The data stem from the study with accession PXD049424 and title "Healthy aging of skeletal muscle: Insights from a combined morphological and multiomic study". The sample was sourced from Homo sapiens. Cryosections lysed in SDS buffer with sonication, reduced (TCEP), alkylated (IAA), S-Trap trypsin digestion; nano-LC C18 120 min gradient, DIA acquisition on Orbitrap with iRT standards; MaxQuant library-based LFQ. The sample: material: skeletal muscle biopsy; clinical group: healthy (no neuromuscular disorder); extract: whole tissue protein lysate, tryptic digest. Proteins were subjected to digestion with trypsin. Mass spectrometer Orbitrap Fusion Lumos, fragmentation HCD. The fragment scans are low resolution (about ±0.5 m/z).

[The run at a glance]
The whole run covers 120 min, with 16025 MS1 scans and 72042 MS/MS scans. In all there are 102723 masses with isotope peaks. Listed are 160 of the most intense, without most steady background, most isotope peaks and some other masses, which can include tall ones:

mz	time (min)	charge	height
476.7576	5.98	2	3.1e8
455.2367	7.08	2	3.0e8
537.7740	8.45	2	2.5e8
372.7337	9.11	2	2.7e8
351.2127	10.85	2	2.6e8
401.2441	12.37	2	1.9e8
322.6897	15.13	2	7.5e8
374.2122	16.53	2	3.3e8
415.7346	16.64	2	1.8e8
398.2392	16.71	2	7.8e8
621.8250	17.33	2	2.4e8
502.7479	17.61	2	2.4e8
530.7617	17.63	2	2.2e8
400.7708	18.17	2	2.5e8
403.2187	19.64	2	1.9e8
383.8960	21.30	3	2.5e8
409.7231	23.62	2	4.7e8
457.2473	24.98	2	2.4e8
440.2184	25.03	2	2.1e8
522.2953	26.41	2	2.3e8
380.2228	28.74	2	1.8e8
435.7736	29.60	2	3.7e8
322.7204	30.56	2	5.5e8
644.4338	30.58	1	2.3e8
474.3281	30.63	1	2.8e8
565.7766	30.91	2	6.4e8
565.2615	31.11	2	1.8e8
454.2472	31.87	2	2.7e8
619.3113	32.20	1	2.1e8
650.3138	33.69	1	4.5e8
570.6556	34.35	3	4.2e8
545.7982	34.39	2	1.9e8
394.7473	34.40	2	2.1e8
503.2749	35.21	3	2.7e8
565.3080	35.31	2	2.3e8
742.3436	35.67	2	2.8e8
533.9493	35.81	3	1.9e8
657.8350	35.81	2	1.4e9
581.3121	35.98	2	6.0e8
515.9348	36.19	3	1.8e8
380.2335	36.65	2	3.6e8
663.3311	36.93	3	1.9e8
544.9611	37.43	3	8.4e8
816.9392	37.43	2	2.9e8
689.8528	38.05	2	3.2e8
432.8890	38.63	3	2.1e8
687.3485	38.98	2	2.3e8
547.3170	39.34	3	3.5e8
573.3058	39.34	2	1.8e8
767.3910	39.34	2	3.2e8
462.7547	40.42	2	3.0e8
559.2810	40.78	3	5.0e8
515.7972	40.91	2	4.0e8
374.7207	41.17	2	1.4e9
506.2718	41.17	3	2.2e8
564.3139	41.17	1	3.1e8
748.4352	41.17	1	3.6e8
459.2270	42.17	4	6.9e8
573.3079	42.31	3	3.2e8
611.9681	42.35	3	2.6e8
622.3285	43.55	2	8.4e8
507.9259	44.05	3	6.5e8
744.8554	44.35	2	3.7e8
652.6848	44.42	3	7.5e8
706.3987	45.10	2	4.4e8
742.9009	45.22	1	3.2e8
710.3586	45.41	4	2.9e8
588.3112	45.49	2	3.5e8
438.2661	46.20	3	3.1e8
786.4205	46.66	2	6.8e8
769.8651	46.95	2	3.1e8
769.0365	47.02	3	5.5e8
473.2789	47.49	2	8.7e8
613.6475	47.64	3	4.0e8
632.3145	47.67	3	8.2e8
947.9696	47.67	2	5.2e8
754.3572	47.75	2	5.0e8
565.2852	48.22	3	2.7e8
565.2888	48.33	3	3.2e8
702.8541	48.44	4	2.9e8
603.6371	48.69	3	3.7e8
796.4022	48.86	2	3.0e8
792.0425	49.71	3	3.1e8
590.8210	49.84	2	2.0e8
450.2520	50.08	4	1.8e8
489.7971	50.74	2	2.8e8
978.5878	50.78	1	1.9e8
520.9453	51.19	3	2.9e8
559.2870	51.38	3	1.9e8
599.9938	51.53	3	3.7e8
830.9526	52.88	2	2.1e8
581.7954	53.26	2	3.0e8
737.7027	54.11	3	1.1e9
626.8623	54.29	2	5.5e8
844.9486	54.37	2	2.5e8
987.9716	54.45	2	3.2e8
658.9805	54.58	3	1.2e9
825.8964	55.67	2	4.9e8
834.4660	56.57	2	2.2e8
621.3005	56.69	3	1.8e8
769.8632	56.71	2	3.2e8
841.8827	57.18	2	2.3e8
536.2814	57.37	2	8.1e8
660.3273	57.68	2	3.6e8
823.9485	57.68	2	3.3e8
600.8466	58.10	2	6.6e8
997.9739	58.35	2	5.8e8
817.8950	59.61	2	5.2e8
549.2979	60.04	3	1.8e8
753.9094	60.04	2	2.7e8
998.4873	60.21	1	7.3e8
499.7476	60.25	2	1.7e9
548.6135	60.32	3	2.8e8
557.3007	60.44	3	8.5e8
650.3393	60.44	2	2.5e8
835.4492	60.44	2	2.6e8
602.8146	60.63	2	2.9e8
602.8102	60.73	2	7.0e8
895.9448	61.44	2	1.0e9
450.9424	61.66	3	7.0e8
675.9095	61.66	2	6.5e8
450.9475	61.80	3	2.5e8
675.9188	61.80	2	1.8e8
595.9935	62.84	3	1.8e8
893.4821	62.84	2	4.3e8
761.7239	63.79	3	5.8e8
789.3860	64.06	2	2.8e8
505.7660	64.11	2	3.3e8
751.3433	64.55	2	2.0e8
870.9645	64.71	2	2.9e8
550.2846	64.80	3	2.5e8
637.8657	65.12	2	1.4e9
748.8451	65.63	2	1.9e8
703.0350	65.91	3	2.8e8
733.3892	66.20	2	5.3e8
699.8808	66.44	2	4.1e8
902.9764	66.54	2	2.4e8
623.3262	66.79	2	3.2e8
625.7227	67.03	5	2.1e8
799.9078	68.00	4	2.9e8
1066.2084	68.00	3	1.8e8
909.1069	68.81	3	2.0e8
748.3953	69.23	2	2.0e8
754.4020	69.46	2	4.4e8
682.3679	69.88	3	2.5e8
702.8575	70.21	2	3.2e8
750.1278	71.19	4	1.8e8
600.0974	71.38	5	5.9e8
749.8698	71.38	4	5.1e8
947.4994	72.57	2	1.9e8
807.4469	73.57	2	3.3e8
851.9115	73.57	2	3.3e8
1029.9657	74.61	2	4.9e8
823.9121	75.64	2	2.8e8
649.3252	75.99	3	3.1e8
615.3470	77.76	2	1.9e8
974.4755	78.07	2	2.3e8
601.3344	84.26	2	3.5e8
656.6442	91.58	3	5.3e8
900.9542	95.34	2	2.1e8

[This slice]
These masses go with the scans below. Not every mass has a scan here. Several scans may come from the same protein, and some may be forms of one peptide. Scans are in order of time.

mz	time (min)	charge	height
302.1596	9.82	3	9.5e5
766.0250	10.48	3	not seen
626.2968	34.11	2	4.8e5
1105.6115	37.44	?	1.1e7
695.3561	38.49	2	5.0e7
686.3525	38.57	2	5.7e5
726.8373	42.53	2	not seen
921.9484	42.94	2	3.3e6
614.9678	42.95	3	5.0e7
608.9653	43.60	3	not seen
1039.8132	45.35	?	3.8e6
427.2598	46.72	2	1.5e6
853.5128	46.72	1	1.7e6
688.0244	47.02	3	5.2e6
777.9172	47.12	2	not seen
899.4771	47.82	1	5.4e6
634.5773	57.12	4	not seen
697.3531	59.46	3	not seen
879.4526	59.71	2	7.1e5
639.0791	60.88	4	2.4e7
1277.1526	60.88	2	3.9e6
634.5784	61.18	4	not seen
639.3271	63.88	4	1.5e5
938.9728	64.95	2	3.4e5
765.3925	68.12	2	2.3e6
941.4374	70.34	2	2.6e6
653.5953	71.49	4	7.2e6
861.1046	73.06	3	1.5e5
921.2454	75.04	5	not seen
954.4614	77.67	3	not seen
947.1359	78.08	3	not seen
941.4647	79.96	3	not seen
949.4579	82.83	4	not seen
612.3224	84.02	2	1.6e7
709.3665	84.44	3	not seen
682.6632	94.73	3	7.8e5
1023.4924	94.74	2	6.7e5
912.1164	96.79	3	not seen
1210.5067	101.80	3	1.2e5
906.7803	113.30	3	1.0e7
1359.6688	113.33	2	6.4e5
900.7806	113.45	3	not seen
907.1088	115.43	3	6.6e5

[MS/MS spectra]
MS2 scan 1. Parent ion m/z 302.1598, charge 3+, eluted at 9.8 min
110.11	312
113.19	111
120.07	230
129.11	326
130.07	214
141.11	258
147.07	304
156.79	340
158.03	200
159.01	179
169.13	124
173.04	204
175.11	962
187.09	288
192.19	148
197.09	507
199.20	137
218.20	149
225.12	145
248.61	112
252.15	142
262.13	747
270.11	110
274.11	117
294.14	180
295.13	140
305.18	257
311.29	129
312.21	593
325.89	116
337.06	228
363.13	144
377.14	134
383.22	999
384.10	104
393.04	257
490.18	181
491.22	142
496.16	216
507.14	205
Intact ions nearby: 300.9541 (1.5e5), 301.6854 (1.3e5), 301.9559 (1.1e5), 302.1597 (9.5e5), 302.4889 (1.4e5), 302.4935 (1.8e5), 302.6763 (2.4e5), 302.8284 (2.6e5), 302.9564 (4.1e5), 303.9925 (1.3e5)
Best hit: VDPSPPHR
Estimated confidence: 55%
Not ruled out: EGTAWRGK, probability 5%; anything else, probability 40%
Fragment ions for the leading candidate:
m/z 110.11: immonium H
m/z 156.79: y2++ or b3++
m/z 175.11: y1
m/z 187.09: a2
m/z 197.09: b2-H2O
m/z 248.61: b5++
m/z 294.14: b3-H2O or y2-H2O
m/z 312.21: y2 or b3
m/z 496.16: b5

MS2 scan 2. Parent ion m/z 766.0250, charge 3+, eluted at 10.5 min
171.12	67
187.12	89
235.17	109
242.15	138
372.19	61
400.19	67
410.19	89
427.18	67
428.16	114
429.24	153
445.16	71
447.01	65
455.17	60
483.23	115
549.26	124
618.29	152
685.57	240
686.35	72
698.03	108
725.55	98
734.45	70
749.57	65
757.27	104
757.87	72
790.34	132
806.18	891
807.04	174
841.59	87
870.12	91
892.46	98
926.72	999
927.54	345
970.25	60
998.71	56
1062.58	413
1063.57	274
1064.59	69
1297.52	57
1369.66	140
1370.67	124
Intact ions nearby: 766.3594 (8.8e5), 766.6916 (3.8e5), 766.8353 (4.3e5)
Best hit: GENGSP(ox)GAP(ox)GAP(ox)GHP(ox)GPP(ox)GPVGPAGK
Estimated confidence: 60%
Not ruled out: GENGSP(ox)GAP(ox)GAP(ox)GHP(ox)GPPGP(ox)VGPAGK, probability 10%; anything else, probability 30%
Fragment ions for the leading candidate:
m/z 187.12: b2
m/z 372.19: y4
m/z 427.18: b5-H2O
m/z 428.16: b5-NH3
m/z 429.24: y5
m/z 445.16: b5
m/z 447.01: y10++
m/z 549.26: b13++
m/z 685.57: y15++
m/z 749.57: y17++
m/z 806.18: y18++
m/z 841.59: y19++
m/z 870.12: y20++
m/z 892.46: y10
m/z 926.72: y21++
m/z 970.25: y22++
m/z 998.71: y23++
m/z 1062.58: y12
m/z 1063.57: y12 isotope
m/z 1369.66: y15
m/z 1370.67: y15 isotope

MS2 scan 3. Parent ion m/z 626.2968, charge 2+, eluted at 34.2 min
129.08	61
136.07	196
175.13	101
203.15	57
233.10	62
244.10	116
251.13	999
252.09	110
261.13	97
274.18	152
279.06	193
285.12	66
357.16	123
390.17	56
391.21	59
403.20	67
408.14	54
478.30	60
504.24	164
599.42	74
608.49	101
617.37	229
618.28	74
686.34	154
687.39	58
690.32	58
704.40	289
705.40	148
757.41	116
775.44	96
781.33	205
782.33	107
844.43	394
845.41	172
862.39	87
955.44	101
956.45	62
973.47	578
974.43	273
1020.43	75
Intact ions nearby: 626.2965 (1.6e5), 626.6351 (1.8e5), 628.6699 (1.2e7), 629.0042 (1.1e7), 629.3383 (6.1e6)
Best hit: DYES(-h2o)ASLTEVR
Estimated confidence: 75%
Not ruled out: DYESAS(-h2o)LTEVR, probability 5%; anything else, probability 20%
Fragment ions for the leading candidate:
m/z 136.07: immonium Y
m/z 175.13: y1
m/z 251.13: a2
m/z 261.13: b2-H2O
m/z 274.18: y2
m/z 279.06: b2
m/z 390.17: b3-H2O
m/z 403.20: y3
m/z 408.14: b3
m/z 478.30: y9-H2O++
m/z 504.24: y4
m/z 599.42: y5-H2O
m/z 617.37: y5
m/z 618.28: y5 isotope
m/z 686.34: y6-H2O
m/z 704.40: y6
m/z 705.40: y6 isotope
m/z 757.41: y7-H2O
m/z 775.44: y7
m/z 844.43: y8
m/z 845.41: y8 isotope
m/z 955.44: y9-H2O
m/z 973.47: y9
m/z 974.43: y9 isotope

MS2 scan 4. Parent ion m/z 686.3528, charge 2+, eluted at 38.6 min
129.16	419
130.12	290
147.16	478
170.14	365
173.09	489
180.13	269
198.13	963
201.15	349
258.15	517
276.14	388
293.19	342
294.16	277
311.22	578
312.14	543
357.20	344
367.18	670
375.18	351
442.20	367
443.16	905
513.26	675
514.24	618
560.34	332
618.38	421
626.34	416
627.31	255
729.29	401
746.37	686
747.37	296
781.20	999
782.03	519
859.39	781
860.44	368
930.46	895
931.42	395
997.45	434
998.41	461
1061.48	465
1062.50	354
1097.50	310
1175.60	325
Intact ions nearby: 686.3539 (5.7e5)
Best hit: QS(-h2o)IMAIQNEVEK
Estimated confidence: 75%
Not ruled out: anything else, probability 25%
Fragment ions:
m/z 129.16: y1-H2O
m/z 147.16: y1
m/z 170.14: a2
m/z 180.13: b2-H2O
m/z 198.13: b2
m/z 276.14: y2
m/z 293.19: b3-H2O
m/z 311.22: b3
m/z 375.18: y3
m/z 442.20: b4
m/z 513.26: b5
m/z 618.38: y5
m/z 626.34: b6
m/z 746.37: y6
m/z 747.37: y6 isotope
m/z 859.39: y7
m/z 860.44: y7 isotope
m/z 930.46: y8
m/z 931.42: y8 isotope
m/z 997.45: b9
m/z 1061.48: y9
m/z 1062.50: y9 isotope

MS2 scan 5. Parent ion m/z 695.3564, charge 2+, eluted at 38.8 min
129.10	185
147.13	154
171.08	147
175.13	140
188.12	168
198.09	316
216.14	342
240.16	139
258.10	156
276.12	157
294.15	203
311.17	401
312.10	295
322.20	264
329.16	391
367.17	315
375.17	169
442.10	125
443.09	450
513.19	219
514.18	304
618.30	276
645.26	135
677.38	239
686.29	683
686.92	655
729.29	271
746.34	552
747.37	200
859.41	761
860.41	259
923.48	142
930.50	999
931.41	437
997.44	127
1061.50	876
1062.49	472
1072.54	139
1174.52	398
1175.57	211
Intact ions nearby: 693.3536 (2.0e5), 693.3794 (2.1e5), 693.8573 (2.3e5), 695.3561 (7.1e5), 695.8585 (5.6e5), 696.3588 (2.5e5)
Best hit: QSIMAIQNEVEK
Estimated confidence: 99%
Fragment ions:
m/z 129.10: y1-H2O
m/z 147.13: y1
m/z 188.12: a2
m/z 198.09: b2-H2O
m/z 216.14: b2
m/z 258.10: y2-H2O
m/z 276.12: y2
m/z 311.17: b3-H2O
m/z 329.16: b3
m/z 375.17: y3
m/z 442.10: b4-H2O
m/z 443.09: b4-NH3
m/z 513.19: b5-H2O
m/z 514.18: b5-NH3
m/z 618.30: y5
m/z 686.29: prec-H2O++
m/z 729.29: y6-NH3
m/z 746.34: y6
m/z 747.37: y6 isotope
m/z 859.41: y7
m/z 860.41: y7 isotope
m/z 930.50: y8
m/z 931.41: y8 isotope
m/z 997.44: b9-H2O
m/z 1061.50: y9
m/z 1062.49: y9 isotope
m/z 1174.52: y10
m/z 1175.57: y10 isotope

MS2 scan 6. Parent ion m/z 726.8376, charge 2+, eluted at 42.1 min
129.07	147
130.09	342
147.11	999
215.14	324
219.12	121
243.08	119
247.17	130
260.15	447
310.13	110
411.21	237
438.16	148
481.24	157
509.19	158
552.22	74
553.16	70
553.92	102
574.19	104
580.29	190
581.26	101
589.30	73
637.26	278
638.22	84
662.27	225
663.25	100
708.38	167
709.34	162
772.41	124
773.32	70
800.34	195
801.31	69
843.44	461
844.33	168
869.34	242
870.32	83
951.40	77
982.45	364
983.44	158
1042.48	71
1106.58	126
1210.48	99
Best hit: ELPPDQAQYC(triox)IK
Estimated confidence: 90%
Fragment ions:
m/z 129.07: y1-H2O
m/z 130.09: y1-NH3
m/z 147.11: y1
m/z 215.14: a2
m/z 243.08: b2
m/z 260.15: y2
m/z 411.21: y3
m/z 509.19: y8++
m/z 552.22: b5
m/z 574.19: y4
m/z 662.27: b6-H2O or y11++
m/z 1042.48: b9
m/z 1210.48: y10

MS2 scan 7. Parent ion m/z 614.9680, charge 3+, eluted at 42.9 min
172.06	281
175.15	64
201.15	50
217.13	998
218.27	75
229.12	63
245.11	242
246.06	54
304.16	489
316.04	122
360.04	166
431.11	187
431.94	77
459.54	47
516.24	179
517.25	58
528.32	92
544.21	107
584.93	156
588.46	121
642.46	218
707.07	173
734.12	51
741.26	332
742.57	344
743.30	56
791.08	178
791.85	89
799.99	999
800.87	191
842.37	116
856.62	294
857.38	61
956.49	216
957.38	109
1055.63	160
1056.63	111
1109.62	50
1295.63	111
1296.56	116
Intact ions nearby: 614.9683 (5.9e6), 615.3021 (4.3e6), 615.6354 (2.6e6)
Best hit: MLDAEDIVNTPKPDER
Estimated confidence: 99%
Fragment ions:
m/z 175.15: y1
m/z 217.13: a2
m/z 245.11: b2
m/z 304.16: y2
m/z 360.04: b3
m/z 431.11: b4
m/z 516.24: y4
m/z 517.25: y4 isotope
m/z 528.32: y9++
m/z 584.93: y10++
m/z 642.46: y11++
m/z 707.07: y12++
m/z 741.26: y6
m/z 742.57: y13++
m/z 791.08: y14-H2O++
m/z 799.99: y14++
m/z 842.37: y7
m/z 856.62: y15++
m/z 956.49: y8
m/z 957.38: y8 isotope
m/z 1055.63: y9
m/z 1056.63: y9 isotope

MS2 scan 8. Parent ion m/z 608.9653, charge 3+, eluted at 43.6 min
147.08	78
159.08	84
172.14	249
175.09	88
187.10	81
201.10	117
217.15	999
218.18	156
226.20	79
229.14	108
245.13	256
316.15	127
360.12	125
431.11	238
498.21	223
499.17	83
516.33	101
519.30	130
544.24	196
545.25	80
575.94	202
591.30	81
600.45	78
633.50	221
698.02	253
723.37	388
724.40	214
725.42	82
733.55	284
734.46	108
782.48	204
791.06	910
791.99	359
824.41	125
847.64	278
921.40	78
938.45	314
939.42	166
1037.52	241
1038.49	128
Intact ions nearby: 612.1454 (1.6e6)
Relative to scan 7, this peptide measures about 18.01 Da lighter. Shared peaks include that scan's b2, b3, b4 and y1. Moved by the same mass: scan 7's y4 to 498.21, y6 to 723.37, y7 to 824.41, y8 to 938.45, y9 to 1037.52.
Best hit: MLDAEDIVNTPKPD(-h2o)ER
Estimated confidence: 60%
Not ruled out: MLDAEDIVNTPKPDE(-h2o)R, probability 20%; anything else, probability 20%
Fragment ions for the leading candidate:
m/z 175.09: y1
m/z 201.10: y3++
m/z 217.15: a2
m/z 245.13: b2
m/z 360.12: b3
m/z 431.11: b4
m/z 498.21: y4
m/z 499.17: y4 isotope
m/z 519.30: y9++
m/z 575.94: y10++
m/z 591.30: b11-H2O++
m/z 600.45: b11++
m/z 633.50: y11++
m/z 698.02: y12++
m/z 723.37: y6
m/z 724.40: y6 isotope
m/z 733.55: y13++
m/z 791.06: y14++
m/z 824.41: y7
m/z 847.64: y15++
m/z 921.40: y8-NH3
m/z 938.45: y8
m/z 939.42: y8 isotope
m/z 1037.52: y9
m/z 1038.49: y9 isotope

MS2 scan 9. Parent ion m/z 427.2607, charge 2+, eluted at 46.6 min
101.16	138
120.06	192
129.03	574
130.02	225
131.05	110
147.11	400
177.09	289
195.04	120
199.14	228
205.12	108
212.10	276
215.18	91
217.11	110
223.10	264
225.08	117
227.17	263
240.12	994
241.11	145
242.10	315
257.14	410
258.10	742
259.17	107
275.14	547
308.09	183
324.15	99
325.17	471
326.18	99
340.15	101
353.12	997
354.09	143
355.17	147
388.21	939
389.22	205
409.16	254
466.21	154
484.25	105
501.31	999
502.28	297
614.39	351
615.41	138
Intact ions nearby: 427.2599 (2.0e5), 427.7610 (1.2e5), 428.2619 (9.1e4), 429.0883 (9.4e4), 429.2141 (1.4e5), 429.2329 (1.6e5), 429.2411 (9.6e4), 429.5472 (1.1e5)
Best hit: E(-h2o)QILLQK
Estimated confidence: 90%
Fragment ions:
m/z 129.03: y1-H2O
m/z 147.11: y1
m/z 212.10: a2
m/z 223.10: b2-NH3
m/z 240.12: b2
m/z 257.14: y2-H2O
m/z 275.14: y2
m/z 325.17: a3
m/z 353.12: b3
m/z 354.09: b3 isotope
m/z 388.21: y3
m/z 389.22: y3 isotope
m/z 466.21: b4
m/z 484.25: y4-NH3
m/z 501.31: y4
m/z 502.28: y4 isotope
m/z 614.39: y5
m/z 615.41: y5 isotope

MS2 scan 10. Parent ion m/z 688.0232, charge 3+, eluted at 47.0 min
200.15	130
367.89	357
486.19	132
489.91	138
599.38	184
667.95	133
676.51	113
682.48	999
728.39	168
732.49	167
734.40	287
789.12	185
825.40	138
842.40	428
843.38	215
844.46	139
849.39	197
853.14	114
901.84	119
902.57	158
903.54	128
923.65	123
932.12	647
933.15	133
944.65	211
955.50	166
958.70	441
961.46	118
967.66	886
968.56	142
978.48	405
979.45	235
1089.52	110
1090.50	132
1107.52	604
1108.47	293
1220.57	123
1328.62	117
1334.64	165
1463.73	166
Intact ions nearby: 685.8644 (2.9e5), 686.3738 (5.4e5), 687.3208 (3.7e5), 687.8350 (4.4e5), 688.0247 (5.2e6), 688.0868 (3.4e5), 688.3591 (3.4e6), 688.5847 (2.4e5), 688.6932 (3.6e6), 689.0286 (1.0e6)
Best hit: KAGTQIENIEEDFRNGLK
Estimated confidence: 99%
Fragment ions:
m/z 200.15: b2
m/z 367.89: y6++
m/z 486.19: b5
m/z 489.91: y8++
m/z 599.38: b6
m/z 667.95: y11++
m/z 728.39: b7
m/z 732.49: y12++
m/z 734.40: y6
m/z 789.12: y13++
m/z 825.40: b8-NH3
m/z 842.40: b8
m/z 843.38: b8 isotope
m/z 849.39: y7
m/z 853.14: y14++
m/z 901.84: b16++
m/z 932.12: y16++
m/z 955.50: b9
m/z 958.70: b17++
m/z 961.46: y8-NH3
m/z 967.66: y17++
m/z 978.48: y8
m/z 979.45: y8 isotope
m/z 1089.52: y9-H2O
m/z 1090.50: y9-NH3
m/z 1107.52: y9
m/z 1108.47: y9 isotope
m/z 1220.57: y10
m/z 1328.62: b12
m/z 1334.64: y11
m/z 1463.73: y12

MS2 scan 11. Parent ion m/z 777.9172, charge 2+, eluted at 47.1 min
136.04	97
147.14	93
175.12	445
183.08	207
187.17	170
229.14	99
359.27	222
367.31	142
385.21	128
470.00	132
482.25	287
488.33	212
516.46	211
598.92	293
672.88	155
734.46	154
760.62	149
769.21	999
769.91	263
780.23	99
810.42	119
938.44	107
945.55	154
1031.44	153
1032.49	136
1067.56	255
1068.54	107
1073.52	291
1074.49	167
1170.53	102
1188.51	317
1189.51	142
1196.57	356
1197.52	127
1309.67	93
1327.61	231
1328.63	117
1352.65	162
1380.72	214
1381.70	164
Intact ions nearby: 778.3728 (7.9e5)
Best hit: PIRDQSLQEELAR
Estimated confidence: 99%
Fragment ions:
m/z 175.12: y1
m/z 183.08: a2
m/z 229.14: y2-NH3
m/z 359.27: y3
m/z 367.31: b3
m/z 470.00: b8++
m/z 482.25: b4
m/z 488.33: y4
m/z 598.92: b10++
m/z 672.88: y11++
m/z 769.21: prec-H2O++
m/z 810.42: b7
m/z 938.44: b8
m/z 945.55: y8
m/z 1067.56: b9
m/z 1068.54: b9 isotope
m/z 1073.52: y9
m/z 1074.49: y9 isotope
m/z 1170.53: y10-H2O
m/z 1188.51: y10
m/z 1189.51: y10 isotope
m/z 1196.57: b10
m/z 1197.52: b10 isotope
m/z 1309.67: b11
m/z 1327.61: y11-NH3
m/z 1328.63: y11-NH3 isotope
m/z 1380.72: b12
m/z 1381.70: b12 isotope

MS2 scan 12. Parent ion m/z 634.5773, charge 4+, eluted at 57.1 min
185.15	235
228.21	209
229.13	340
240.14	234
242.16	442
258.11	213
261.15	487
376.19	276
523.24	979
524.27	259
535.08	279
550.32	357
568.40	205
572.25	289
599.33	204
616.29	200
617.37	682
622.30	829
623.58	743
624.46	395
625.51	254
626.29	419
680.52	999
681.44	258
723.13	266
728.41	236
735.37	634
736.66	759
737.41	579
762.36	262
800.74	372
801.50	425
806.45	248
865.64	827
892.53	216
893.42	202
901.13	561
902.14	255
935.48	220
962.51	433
Best hit: NNIDKLEGD(-h2o)HQLIQEALVFDNK
Estimated confidence: 50%
Not ruled out: NNIDKLE(-h2o)GDHQLIQEALVFDNK, probability 20%; NNID(-h2o)KLEGDHQLIQEALVFDNK, probability 15%; anything else, probability 15%
Fragment ions for the leading candidate:
m/z 229.13: b2
m/z 261.15: y2
m/z 376.19: y3
m/z 523.24: y4
m/z 524.27: y4 isotope
m/z 622.30: y5
m/z 623.58: b11++
m/z 680.52: b12++
m/z 735.37: y6
m/z 736.66: b13++
m/z 800.74: b14++
m/z 806.45: y7
m/z 865.64: b15++
m/z 901.13: b16++
m/z 935.48: y8

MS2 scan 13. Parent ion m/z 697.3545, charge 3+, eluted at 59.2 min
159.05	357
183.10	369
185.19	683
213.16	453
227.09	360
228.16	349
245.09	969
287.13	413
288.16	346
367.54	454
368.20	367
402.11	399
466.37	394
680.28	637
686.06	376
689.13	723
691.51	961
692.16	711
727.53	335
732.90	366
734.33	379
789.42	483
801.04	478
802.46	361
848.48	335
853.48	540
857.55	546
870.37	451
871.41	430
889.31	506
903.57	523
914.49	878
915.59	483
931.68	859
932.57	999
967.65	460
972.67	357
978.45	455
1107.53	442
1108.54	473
Relative to scan 10, this peptide measures about 27.99 Da heavier. The peaks in common include that scan's y6, y8, y9 and y17++. Shifted by that mass, divided by the ion's charge: scan 10's b8 to 870.37, b17++ to 972.67.
Best hit: (fo)-KAGTQIENIEEDFRNGLK
Estimated confidence: 75%
Not ruled out: K(fo)AGTQIENIEEDFRNGLK, probability 10%; anything else, probability 15%
Fragment ions for the leading candidate:
m/z 691.51: prec-H2O+++
m/z 734.33: y6
m/z 870.37: b8
m/z 903.57: y15++
m/z 967.65: y17++
m/z 972.67: b17++
m/z 978.45: y8
m/z 1107.53: y9

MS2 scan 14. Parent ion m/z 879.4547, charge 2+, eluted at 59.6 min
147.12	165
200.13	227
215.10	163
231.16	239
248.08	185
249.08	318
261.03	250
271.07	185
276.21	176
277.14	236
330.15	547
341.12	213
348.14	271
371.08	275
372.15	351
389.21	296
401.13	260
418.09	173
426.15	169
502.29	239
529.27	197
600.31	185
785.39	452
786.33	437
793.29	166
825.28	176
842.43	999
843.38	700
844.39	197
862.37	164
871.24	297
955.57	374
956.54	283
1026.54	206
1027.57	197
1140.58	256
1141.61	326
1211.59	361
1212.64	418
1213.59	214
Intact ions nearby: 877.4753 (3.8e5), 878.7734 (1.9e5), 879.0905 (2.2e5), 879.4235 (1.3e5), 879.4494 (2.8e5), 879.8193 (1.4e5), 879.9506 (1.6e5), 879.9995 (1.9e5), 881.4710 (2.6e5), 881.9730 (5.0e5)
Best hit: Q(deam)FAAQANAIGPWIQNK
Estimated confidence: 70%
Not ruled out: QFAAQAN(deam)AIGPWIQNK, probability 25%
Fragment ions for the leading candidate:
m/z 147.12: y1
m/z 249.08: a2
m/z 261.03: y2
m/z 277.14: b2
m/z 330.15: b3-H2O
m/z 348.14: b3
m/z 372.15: y3-NH3
m/z 389.21: y3
m/z 401.13: b4-H2O
m/z 502.29: y4
m/z 529.27: b5-H2O
m/z 600.31: b6-H2O
m/z 785.39: y6
m/z 842.43: y7
m/z 843.38: y7 isotope
m/z 955.57: y8
m/z 956.54: y8 isotope
m/z 1026.54: y9
m/z 1140.58: y10
m/z 1211.59: y11

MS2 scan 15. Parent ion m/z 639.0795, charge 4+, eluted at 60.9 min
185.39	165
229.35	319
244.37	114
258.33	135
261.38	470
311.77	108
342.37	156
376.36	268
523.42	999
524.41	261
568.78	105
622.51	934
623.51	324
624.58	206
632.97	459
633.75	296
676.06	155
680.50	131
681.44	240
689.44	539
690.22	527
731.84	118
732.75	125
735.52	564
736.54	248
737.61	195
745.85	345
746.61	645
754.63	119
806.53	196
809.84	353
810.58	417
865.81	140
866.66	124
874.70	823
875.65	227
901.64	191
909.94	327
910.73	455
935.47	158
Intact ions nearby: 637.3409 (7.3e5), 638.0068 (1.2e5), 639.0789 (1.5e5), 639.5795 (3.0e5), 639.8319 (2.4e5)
Best hit: NNIDKLEGDHQLIQEALVFDNK
Estimated confidence: 99%
Fragment ions:
m/z 229.35: b2
m/z 244.37: y2-NH3
m/z 261.38: y2
m/z 311.77: y5++
m/z 342.37: b3
m/z 376.36: y3
m/z 523.42: y4
m/z 524.41: y4 isotope
m/z 622.51: y5
m/z 623.51: y5 isotope
m/z 632.97: b11++
m/z 680.50: b6-H2O or b12-H2O++
m/z 689.44: b12++
m/z 735.52: y6
m/z 736.54: y6 isotope
m/z 745.85: b13++
m/z 806.53: y7
m/z 809.84: b14++
m/z 865.81: b15-H2O++
m/z 874.70: b15++
m/z 909.94: b16++

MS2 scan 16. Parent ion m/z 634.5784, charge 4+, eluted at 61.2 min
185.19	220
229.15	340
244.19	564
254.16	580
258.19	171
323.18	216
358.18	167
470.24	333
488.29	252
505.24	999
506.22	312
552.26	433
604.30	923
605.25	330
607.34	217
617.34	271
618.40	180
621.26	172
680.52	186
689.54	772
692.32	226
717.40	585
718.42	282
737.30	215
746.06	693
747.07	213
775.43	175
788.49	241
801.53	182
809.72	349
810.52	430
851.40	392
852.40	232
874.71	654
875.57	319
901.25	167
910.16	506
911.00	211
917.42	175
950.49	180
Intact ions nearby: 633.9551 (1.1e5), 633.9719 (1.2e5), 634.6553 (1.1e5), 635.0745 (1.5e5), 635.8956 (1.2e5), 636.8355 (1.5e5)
Best hit: NNIDKLEGDHQLIQEALVFD(-h2o)NK
Estimated confidence: 40%
Not ruled out: anything else, probability 60%
Fragment ions:
m/z 229.15: b2
m/z 244.19: y2-NH3
m/z 358.18: y3
m/z 488.29: y4-NH3
m/z 505.24: y4
m/z 506.22: y4 isotope
m/z 604.30: y5
m/z 605.25: y5 isotope
m/z 607.34: b16+++ or y16-H2O+++
m/z 689.54: b12++
m/z 717.40: y6
m/z 718.42: y6 isotope
m/z 746.06: b13++
m/z 788.49: y7
m/z 809.72: b14++
m/z 874.71: b15++
m/z 910.16: b16++
m/z 917.42: y8

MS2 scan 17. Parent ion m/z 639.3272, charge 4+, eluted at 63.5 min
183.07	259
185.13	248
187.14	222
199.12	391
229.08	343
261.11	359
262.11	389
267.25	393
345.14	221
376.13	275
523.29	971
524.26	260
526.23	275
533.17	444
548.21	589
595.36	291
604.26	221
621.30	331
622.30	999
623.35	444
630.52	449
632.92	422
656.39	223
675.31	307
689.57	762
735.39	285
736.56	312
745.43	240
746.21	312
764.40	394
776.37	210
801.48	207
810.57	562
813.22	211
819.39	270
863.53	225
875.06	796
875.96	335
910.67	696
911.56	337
Best hit: NNIDKLEGDHQLIQ(deam)EALVFDNK
Estimated confidence: 35%
Not ruled out: N(deam)NIDKLEGDHQLIQEALVFDNK, probability 25%; NNIDKLEGDHQ(deam)LIQEALVFDNK, probability 15%; NN(deam)IDKLEGDHQLIQEALVFDNK, probability 15%
Fragment ions for the leading candidate:
m/z 229.08: b2
m/z 261.11: y2
m/z 262.11: y4++
m/z 376.13: y3
m/z 523.29: y4
m/z 524.26: y4 isotope
m/z 604.26: y5-H2O
m/z 622.30: y5
m/z 623.35: y5 isotope
m/z 632.92: b11++
m/z 689.57: b12++
m/z 735.39: y6
m/z 746.21: b13++
m/z 776.37: y20+++
m/z 801.48: b14-H2O++
m/z 810.57: b14++
m/z 875.06: b15++
m/z 910.67: b16++

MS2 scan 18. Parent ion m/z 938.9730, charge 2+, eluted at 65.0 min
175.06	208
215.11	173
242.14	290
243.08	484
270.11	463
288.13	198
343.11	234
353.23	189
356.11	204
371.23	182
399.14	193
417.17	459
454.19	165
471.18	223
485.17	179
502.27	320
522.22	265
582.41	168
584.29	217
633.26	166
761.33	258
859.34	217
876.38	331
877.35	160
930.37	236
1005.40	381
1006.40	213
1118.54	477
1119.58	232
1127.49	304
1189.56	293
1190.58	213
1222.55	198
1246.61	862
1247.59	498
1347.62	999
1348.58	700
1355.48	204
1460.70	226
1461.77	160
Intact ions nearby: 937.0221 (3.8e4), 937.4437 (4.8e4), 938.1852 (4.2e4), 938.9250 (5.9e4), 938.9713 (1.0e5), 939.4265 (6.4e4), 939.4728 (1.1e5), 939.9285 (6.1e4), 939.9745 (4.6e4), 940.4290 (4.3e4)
Best hit: SSIQ(deam)ITGALEDQMNQLK
Estimated confidence: 98%
Fragment ions:
m/z 175.06: b2
m/z 242.14: y2-H2O
m/z 270.11: b3-H2O
m/z 288.13: b3
m/z 371.23: y3-NH3
m/z 399.14: b4-H2O
m/z 417.17: b4
m/z 485.17: y4-NH3
m/z 502.27: y4
m/z 633.26: y5
m/z 761.33: y6
m/z 859.34: y7-NH3
m/z 876.38: y7
m/z 877.35: y7 isotope
m/z 1005.40: y8
m/z 1006.40: y8 isotope
m/z 1118.54: y9
m/z 1119.58: y9 isotope
m/z 1189.56: y10
m/z 1190.58: y10 isotope
m/z 1246.61: y11
m/z 1247.59: y11 isotope
m/z 1347.62: y12
m/z 1348.58: y12 isotope
m/z 1460.70: y13
m/z 1461.77: y13 isotope

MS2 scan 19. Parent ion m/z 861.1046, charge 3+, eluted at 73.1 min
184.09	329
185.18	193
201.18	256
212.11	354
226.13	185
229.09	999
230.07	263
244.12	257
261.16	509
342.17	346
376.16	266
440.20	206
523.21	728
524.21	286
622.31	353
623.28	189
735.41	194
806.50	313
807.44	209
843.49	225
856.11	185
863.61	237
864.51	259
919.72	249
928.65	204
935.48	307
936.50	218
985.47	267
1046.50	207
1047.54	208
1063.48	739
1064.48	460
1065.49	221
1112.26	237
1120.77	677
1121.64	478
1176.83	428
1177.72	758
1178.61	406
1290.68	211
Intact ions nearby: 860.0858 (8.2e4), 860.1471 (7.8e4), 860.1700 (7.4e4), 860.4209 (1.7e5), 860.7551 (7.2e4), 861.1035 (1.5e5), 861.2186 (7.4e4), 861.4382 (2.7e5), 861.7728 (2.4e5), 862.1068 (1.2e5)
Compared with scan 15, the neutral mass is about 28.00 Da heavier. Recurring here: scan 15's b2, b3, y2, y3, y4, y5, y6 and y7.
Best hit: NNIDK(fo)LEGDHQLIQEALVFDNK
Estimated confidence: 90%
Fragment ions:
m/z 201.18: a2
m/z 212.11: b2-NH3
m/z 229.09: b2
m/z 244.12: y2-NH3
m/z 261.16: y2
m/z 342.17: b3
m/z 376.16: y3
m/z 440.20: b4-NH3
m/z 523.21: y4
m/z 524.21: y4 isotope
m/z 622.31: y5
m/z 623.28: y5 isotope
m/z 735.41: y6
m/z 806.50: y7
m/z 807.44: y7 isotope
m/z 928.65: y16++
m/z 935.48: y8
m/z 936.50: y8 isotope
m/z 985.47: y17++
m/z 1046.50: y9-NH3
m/z 1063.48: y9
m/z 1064.48: y9 isotope
m/z 1120.77: y19++
m/z 1176.83: y20++ or y10

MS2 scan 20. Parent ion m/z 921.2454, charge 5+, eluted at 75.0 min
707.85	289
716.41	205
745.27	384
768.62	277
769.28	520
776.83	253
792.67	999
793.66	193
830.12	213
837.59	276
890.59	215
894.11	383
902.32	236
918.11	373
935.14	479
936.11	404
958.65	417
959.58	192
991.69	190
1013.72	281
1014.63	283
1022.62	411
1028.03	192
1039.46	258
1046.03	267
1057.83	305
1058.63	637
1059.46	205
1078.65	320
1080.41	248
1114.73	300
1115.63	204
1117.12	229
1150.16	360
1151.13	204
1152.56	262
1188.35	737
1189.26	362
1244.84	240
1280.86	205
Best hit: (fo)-KHEAFESDLAAHQDRVEQIAAIAQELNELDYHDAVNVNDR
Estimated confidence: 25%
Not ruled out: anything else, probability 75%
Fragment ions:
m/z 716.41: y6
m/z 792.67: b21+++
m/z 837.59: y14++
m/z 894.11: y15++
m/z 902.32: y8
m/z 958.65: y16++
m/z 1022.62: y17++
m/z 1039.46: y9
m/z 1080.41: y28+++
m/z 1114.73: y19++
m/z 1117.12: b19++
m/z 1150.16: y20++
m/z 1152.56: b20++
m/z 1188.35: b21++
m/z 1244.84: b22++

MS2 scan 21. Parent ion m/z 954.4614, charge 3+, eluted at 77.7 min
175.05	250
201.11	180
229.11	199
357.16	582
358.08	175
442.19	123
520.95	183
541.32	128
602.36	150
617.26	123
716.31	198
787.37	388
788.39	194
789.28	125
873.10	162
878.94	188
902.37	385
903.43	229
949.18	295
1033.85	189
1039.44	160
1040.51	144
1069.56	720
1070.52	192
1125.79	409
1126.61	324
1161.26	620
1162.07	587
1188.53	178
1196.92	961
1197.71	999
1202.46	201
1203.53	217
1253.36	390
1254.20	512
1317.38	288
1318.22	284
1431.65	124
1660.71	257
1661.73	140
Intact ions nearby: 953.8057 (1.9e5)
Best hit: VEQIAAIAQELNELDYHDAVNVNDR, carrying a sodium ion in place of a proton (+21.982 Da) at an undetermined site
Estimated confidence: 90%
Fragment ions:
m/z 175.05: y1
m/z 201.11: a2
m/z 229.11: b2
m/z 357.16: b3
m/z 358.08: b3 isotope
m/z 442.19: a4
m/z 541.32: b5
m/z 617.26: y5
m/z 716.31: y6
m/z 787.37: y7
m/z 788.39: y7 isotope
m/z 902.37: y8
m/z 903.43: y8 isotope
m/z 1033.85: y17++
m/z 1039.44: y9
m/z 1125.79: y19++
m/z 1161.26: y20++
m/z 1188.53: b11
m/z 1196.92: y21++
m/z 1202.46: y10
m/z 1253.36: y22++
m/z 1317.38: y11 or y23++
m/z 1431.65: b13

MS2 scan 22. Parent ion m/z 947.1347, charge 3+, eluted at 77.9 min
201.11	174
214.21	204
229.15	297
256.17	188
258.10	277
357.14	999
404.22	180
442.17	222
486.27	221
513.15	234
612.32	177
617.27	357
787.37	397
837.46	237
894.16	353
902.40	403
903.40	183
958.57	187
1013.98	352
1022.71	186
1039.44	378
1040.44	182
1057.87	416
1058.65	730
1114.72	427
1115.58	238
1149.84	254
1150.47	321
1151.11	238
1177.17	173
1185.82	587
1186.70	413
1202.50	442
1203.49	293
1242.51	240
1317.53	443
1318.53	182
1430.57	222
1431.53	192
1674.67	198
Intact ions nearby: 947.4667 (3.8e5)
Against scan 21, this peptide measures about 21.98 Da lighter. Recurring here: scan 21's b2, b3, y5, y7, y8, y9 and y10. Moved by the same mass, divided by the ion's charge: scan 21's y17++ to 1022.71, y19++ to 1114.72, y20++ to 1150.47, y21++ to 1185.82, y22++ to 1242.51.
Best hit: VEQIAAIAQELNELDYHDAVNVNDR
Estimated confidence: 99%
Fragment ions:
m/z 201.11: a2
m/z 229.15: b2
m/z 357.14: b3
m/z 404.22: y3
m/z 442.17: a4
m/z 486.27: y4-NH3
m/z 612.32: b6
m/z 617.27: y5
m/z 787.37: y7
m/z 837.46: y14++
m/z 894.16: y15++
m/z 902.40: y8
m/z 903.40: y8 isotope
m/z 958.57: y16++
m/z 1022.71: y17++
m/z 1039.44: y9
m/z 1040.44: y9 isotope
m/z 1057.87: y18++
m/z 1114.72: y19++
m/z 1150.47: y20++
m/z 1185.82: y21++
m/z 1202.50: y10
m/z 1203.49: y10 isotope
m/z 1242.51: y22++
m/z 1317.53: y11
m/z 1318.53: y11 isotope
m/z 1430.57: y12
m/z 1431.53: y12 isotope

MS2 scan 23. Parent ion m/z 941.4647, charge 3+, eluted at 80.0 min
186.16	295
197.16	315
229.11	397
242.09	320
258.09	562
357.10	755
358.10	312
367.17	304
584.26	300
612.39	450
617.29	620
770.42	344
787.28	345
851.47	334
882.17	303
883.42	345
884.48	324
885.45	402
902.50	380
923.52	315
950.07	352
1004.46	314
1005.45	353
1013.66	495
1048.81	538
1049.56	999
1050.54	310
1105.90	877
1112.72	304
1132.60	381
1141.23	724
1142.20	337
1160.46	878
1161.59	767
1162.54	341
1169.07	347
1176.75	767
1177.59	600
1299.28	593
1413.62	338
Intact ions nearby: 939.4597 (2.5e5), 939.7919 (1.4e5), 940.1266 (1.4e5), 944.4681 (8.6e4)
Best hit: no confident match

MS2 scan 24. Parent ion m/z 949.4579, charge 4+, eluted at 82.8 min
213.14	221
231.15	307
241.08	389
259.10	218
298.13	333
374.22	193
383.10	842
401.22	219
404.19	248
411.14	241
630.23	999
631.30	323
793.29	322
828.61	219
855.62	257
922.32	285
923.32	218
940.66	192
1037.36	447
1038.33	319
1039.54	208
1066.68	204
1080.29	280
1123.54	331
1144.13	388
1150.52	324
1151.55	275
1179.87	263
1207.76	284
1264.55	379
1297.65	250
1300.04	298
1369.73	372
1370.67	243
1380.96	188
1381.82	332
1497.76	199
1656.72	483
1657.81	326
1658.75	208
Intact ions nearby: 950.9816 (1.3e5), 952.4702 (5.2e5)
Best hit: EEGIENFDVYAIKPGHPLQ(deam)PDFFLDEYPEAVSK
Estimated confidence: 80%
Not ruled out: anything else, probability 20%
Fragment ions:
m/z 241.08: b2-H2O
m/z 259.10: b2
m/z 404.19: y4
m/z 411.14: b4-H2O
m/z 630.23: y6
m/z 631.30: y6 isotope
m/z 793.29: y7
m/z 922.32: y8
m/z 1037.36: y9
m/z 1038.33: y9 isotope
m/z 1066.68: y18++
m/z 1144.13: y20++
m/z 1150.52: y10
m/z 1151.55: y10 isotope
m/z 1179.87: y31+++
m/z 1207.76: y21++
m/z 1264.55: y22++
m/z 1297.65: y11
m/z 1300.04: y23++
m/z 1381.82: y24++
m/z 1656.72: y14
m/z 1657.81: y14 isotope

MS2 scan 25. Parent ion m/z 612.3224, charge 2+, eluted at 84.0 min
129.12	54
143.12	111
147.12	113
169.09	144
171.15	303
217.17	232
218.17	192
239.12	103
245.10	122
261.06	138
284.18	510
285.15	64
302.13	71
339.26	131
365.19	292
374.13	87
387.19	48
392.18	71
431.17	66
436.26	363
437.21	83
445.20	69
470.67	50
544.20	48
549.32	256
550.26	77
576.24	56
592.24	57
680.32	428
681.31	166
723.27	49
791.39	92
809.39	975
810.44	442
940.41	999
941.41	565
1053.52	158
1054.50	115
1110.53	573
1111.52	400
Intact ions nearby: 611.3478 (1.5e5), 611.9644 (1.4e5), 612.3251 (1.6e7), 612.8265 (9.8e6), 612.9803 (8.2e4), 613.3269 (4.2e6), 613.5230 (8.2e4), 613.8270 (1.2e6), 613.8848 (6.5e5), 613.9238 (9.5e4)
Best hit: MKAFALFMHK
Estimated confidence: 35%
Not ruled out: AAFDVC(cam)KGRAK as its M+1 isotope, probability 10%; anything else, probability 55%
Fragment ions for the leading candidate:
m/z 129.12: y1-H2O
m/z 147.12: y1
m/z 284.18: y2
m/z 374.13: y6++
m/z 470.67: b8++
m/z 544.20: y4-H2O
m/z 549.32: b5
m/z 550.26: b5 isotope
m/z 791.39: b7-H2O
m/z 809.39: b7
m/z 810.44: b7 isotope
m/z 940.41: b8
m/z 941.41: b8 isotope

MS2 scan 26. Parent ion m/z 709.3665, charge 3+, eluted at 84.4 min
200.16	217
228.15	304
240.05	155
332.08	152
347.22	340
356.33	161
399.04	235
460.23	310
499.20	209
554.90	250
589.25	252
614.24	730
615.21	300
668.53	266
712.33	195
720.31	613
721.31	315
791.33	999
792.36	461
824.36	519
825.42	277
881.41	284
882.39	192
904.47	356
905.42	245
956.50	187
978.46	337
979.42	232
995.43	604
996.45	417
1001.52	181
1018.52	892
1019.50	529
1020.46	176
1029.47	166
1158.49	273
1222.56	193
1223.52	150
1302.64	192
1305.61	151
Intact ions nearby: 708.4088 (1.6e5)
Best hit: (fo)-LNKDDPIGNINLAMEIAEK
Estimated confidence: 85%
Not ruled out: LNK(fo)DDPIGNINLAMEIAEK, probability 5%
Fragment ions for the leading candidate:
m/z 228.15: a2
m/z 347.22: y3
m/z 356.33: b6++ or a3
m/z 460.23: y4
m/z 499.20: b4
m/z 554.90: b10++
m/z 589.25: y5
m/z 614.24: b5
m/z 615.21: b5 isotope
m/z 668.53: b12++
m/z 720.31: y6
m/z 721.31: y6 isotope
m/z 791.33: y7
m/z 792.36: y7 isotope
m/z 824.36: b7
m/z 825.42: b7 isotope
m/z 881.41: b8
m/z 882.39: b8 isotope
m/z 904.47: y8
m/z 905.42: y8 isotope
m/z 995.43: b9
m/z 996.45: b9 isotope
m/z 1018.52: y9
m/z 1019.50: y9 isotope
m/z 1222.56: b11
m/z 1223.52: b11 isotope
m/z 1302.64: y12

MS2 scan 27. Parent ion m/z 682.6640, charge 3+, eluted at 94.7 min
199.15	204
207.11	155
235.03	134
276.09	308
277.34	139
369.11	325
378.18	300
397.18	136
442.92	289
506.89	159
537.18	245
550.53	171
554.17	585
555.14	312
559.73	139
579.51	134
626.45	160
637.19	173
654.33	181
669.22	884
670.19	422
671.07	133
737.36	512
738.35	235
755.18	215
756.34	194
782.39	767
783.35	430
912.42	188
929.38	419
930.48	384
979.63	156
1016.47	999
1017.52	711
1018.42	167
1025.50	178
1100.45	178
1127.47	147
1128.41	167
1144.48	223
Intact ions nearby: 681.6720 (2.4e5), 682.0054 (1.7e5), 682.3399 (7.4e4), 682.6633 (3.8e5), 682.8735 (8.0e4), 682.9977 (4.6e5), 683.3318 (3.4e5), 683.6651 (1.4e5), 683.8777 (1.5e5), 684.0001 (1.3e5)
Best hit: PNGQGTVTFQSFIDFMTR
Estimated confidence: 99%
Fragment ions:
m/z 199.15: b4++
m/z 276.09: y2
m/z 378.18: b8++
m/z 397.18: b4
m/z 442.92: b9-H2O++
m/z 506.89: b10-H2O++
m/z 537.18: b6-H2O or y4-NH3
m/z 554.17: y4
m/z 559.73: b11++
m/z 637.19: b7-NH3
m/z 654.33: b7
m/z 669.22: y5
m/z 670.19: y5 isotope
m/z 737.36: b8-H2O or y12-H2O++
m/z 755.18: b8
m/z 782.39: y6
m/z 783.35: y6 isotope
m/z 912.42: y7-NH3
m/z 929.38: y7
m/z 1016.47: y8
m/z 1017.52: y8 isotope
m/z 1100.45: b11-NH3
m/z 1127.47: y9-NH3
m/z 1144.48: y9

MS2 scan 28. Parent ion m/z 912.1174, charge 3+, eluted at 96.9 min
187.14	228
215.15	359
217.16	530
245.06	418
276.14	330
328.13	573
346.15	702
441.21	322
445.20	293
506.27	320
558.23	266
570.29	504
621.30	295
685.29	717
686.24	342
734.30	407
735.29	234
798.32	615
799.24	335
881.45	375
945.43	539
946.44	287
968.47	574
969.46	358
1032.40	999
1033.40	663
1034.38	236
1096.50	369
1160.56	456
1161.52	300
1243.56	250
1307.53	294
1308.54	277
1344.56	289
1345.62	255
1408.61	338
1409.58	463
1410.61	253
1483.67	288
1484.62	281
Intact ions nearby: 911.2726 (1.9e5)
Best hit: IMTLVDPNGQGTVTFQSFIDFM(ox)TR
Estimated confidence: 90%
Fragment ions:
m/z 217.16: a2
m/z 245.06: b2
m/z 276.14: y2
m/z 328.13: b3-H2O
m/z 346.15: b3
m/z 441.21: b4-H2O
m/z 558.23: b5
m/z 570.29: y4
m/z 685.29: y5
m/z 686.24: y5 isotope
m/z 798.32: y6
m/z 799.24: y6 isotope
m/z 945.43: y7
m/z 946.44: y7 isotope
m/z 1032.40: y8
m/z 1033.40: y8 isotope
m/z 1160.56: y9
m/z 1161.52: y9 isotope
m/z 1307.53: y10
m/z 1308.54: y10 isotope
m/z 1408.61: y11

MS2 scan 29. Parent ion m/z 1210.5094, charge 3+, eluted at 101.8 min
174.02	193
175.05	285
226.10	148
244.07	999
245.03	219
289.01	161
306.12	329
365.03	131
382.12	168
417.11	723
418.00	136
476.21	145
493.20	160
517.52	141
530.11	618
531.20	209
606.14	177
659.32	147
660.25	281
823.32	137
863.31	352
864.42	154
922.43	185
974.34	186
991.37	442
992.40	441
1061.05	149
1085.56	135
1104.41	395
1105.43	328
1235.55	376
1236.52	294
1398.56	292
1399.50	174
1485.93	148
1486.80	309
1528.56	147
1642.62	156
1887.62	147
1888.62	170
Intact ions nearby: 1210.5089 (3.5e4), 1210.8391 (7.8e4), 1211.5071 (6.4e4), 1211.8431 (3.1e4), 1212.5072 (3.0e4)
Best hit: no peptide assigned

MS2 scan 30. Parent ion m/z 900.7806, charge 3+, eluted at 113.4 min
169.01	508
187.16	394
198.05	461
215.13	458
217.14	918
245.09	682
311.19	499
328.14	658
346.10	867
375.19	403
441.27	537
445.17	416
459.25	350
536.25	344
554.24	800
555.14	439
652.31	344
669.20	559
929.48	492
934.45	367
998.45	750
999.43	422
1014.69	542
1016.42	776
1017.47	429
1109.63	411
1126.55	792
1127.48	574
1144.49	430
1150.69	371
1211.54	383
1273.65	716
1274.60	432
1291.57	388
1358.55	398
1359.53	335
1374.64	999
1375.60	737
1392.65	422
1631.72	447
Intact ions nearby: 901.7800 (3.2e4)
Best hit: no confident match

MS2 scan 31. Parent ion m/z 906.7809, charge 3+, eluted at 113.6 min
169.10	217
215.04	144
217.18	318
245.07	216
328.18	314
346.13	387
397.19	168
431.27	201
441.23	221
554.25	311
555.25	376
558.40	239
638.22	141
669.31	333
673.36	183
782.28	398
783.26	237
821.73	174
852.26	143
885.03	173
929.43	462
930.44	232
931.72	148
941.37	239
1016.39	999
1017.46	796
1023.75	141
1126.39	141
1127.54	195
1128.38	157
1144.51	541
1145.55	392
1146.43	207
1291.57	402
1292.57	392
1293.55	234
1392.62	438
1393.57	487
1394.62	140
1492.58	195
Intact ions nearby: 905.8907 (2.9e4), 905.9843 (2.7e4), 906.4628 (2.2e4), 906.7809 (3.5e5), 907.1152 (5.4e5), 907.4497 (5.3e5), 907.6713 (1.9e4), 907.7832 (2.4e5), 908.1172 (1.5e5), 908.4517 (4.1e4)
Compared with scan 28, the neutral mass is about 16.01 Da lighter. Recurring here: that scan's b2, b3 and b5. Shifted by that mass: scan 28's y4 to 554.25, y5 to 669.31, y6 to 782.28, y7 to 929.43, y8 to 1016.39.
Best hit: IMTLVDPNGQGTVTFQSFIDFMTR
Estimated confidence: 99%
Fragment ions:
m/z 217.18: a2
m/z 245.07: b2
m/z 328.18: b3-H2O
m/z 346.13: b3
m/z 431.27: a4
m/z 441.23: b4-H2O
m/z 554.25: y4
m/z 558.40: b5
m/z 669.31: y5
m/z 673.36: b6
m/z 782.28: y6
m/z 783.26: y6 isotope
m/z 852.26: b16++
m/z 929.43: y7
m/z 930.44: y7 isotope
m/z 941.37: b9
m/z 1016.39: y8
m/z 1017.46: y8 isotope
m/z 1023.75: y18++
m/z 1126.39: b11 or y9-H2O
m/z 1127.54: y9-NH3
m/z 1128.38: y9-NH3 isotope
m/z 1144.51: y9
m/z 1145.55: y9 isotope
m/z 1291.57: y10
m/z 1292.57: y10 isotope
m/z 1392.62: y11

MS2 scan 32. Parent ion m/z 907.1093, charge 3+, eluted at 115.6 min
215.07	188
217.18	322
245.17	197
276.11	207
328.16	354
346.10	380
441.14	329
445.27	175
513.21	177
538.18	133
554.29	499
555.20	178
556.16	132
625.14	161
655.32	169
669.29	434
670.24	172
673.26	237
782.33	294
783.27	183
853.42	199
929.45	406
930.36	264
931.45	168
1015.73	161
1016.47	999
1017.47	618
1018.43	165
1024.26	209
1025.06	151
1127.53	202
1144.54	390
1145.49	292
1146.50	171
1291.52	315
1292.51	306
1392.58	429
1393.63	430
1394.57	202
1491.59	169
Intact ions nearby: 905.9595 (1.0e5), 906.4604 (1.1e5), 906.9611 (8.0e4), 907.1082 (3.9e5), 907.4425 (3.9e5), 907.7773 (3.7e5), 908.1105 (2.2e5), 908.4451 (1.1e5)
Best hit: IMTLVDPN(deam)GQGTVTFQSFIDFMTR
Estimated confidence: 30%
Not ruled out: anything else, probability 70%
Fragment ions:
m/z 217.18: a2
m/z 245.17: b2
m/z 276.11: y2
m/z 328.16: b3-H2O
m/z 346.10: b3
m/z 441.14: b4-H2O
m/z 554.29: y4
m/z 555.20: y4 isotope
m/z 655.32: b6-H2O or b13-H2O++
m/z 669.29: y5
m/z 670.24: y5 isotope
m/z 673.26: b6
m/z 782.33: y6
m/z 783.27: y6 isotope
m/z 929.45: y7
m/z 930.36: y7 isotope
m/z 1016.47: y8
m/z 1017.47: y8 isotope
m/z 1024.26: y18++
m/z 1127.53: b11
m/z 1144.54: y9
m/z 1145.49: y9 isotope
m/z 1291.52: y10
m/z 1292.51: y10 isotope
m/z 1392.58: y11
m/z 1393.63: y11 isotope
m/z 1491.59: y12

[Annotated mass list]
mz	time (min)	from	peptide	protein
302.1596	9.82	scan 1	VDPSPPHR (uncertain)	SPDYE1 (or a close relative), if the peptide is right
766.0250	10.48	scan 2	GENGSP(ox)GAP(ox)GAP(ox)GHP(ox)GPP(ox)GPVGPAGK (uncertain)	COL3A1, if the peptide is right
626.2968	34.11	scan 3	DYES(-h2o)ASLTEVR (site uncertain)	ACTN2
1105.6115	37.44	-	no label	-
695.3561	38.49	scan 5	QSIMAIQNEVEK	ACTN2
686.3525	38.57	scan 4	QS(-h2o)IMAIQNEVEK (uncertain)	ACTN2, if the peptide is right
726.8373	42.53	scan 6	ELPPDQAQYC(triox)IK	ACTN2
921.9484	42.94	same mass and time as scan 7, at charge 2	MLDAEDIVNTPKPDER	ACTN2
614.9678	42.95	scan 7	MLDAEDIVNTPKPDER	ACTN2
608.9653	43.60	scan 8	MLDAEDIVNTPKPD(-h2o)ER (site uncertain)	ACTN2
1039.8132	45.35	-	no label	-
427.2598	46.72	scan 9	E(-h2o)QILLQK	ACTN2 (or a close relative)
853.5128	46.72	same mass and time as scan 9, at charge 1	E(-h2o)QILLQK	ACTN2 (or a close relative)
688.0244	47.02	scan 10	KAGTQIENIEEDFRNGLK	ACTN2 (or a close relative)
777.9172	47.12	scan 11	PIRDQSLQEELAR	ACTN2
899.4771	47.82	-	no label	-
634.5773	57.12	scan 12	NNIDKLEGD(-h2o)HQLIQEALVFDNK (site uncertain)	ACTN2
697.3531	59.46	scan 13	(fo)-KAGTQIENIEEDFRNGLK (site uncertain)	ACTN2 (or a close relative)
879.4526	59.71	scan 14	Q(deam)FAAQANAIGPWIQNK (site uncertain)	ACTN2
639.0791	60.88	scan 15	NNIDKLEGDHQLIQEALVFDNK	ACTN2
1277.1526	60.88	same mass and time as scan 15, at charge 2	NNIDKLEGDHQLIQEALVFDNK	ACTN2
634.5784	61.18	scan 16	NNIDKLEGDHQLIQEALVFD(-h2o)NK (only a guess)	ACTN2, if the peptide is right
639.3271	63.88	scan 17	NNIDKLEGDHQLIQ(deam)EALVFDNK (site uncertain)	ACTN2
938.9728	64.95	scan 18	SSIQ(deam)ITGALEDQMNQLK	ACTN2
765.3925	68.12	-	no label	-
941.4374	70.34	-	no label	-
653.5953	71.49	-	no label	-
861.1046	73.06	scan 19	NNIDK(fo)LEGDHQLIQEALVFDNK	ACTN2
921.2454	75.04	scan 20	(fo)-KHEAFESDLAAHQDRVEQIAAIAQELNELDYHDAVNVNDR (only a guess)	ACTN2, if the peptide is right
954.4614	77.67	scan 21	VEQIAAIAQELNELDYHDAVNVNDR + a sodium ion in place of a proton (+21.982 Da) (site open)	ACTN2
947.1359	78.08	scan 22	VEQIAAIAQELNELDYHDAVNVNDR	ACTN2
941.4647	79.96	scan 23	no label	-
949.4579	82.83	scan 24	EEGIENFDVYAIKPGHPLQ(deam)PDFFLDEYPEAVSK (uncertain)	HSDL2, if the peptide is right
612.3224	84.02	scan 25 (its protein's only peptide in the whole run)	MKAFALFMHK (only a guess)	UPP2, if the peptide is right (rests on one peptide)
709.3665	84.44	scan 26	(fo)-LNKDDPIGNINLAMEIAEK (site uncertain)	ACTN2
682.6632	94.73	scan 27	PNGQGTVTFQSFIDFMTR	ACTN2
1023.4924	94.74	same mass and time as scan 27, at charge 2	PNGQGTVTFQSFIDFMTR	ACTN2
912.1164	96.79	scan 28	IMTLVDPNGQGTVTFQSFIDFM(ox)TR	ACTN2
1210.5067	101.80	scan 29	no label	-
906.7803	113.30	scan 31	IMTLVDPNGQGTVTFQSFIDFMTR	ACTN2
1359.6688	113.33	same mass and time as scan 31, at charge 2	IMTLVDPNGQGTVTFQSFIDFMTR	ACTN2
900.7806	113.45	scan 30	no label	-
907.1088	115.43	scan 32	IMTLVDPN(deam)GQGTVTFQSFIDFMTR (only a guess)	ACTN2, if the peptide is right

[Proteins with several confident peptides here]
- Scans 3, 5, 6, 7, 8, 9, 10, 11, 12, 13, 14, 15, 17, 18, 19, 21, 22, 26, 27, 28 and 31: 14 peptides of Alpha-actinin-2 (ACTN2, P35609). These scans cover residues 54-71, 203-221, 228-243, 421-438, 458-482, 573-584, 619-631, 641-656, 663-679, 690-711, 797-820 and 853-864 of its 894 residues. 2 of the peptides could also come from a close relative. Scans 4, 16, 20 and 32 may belong here too.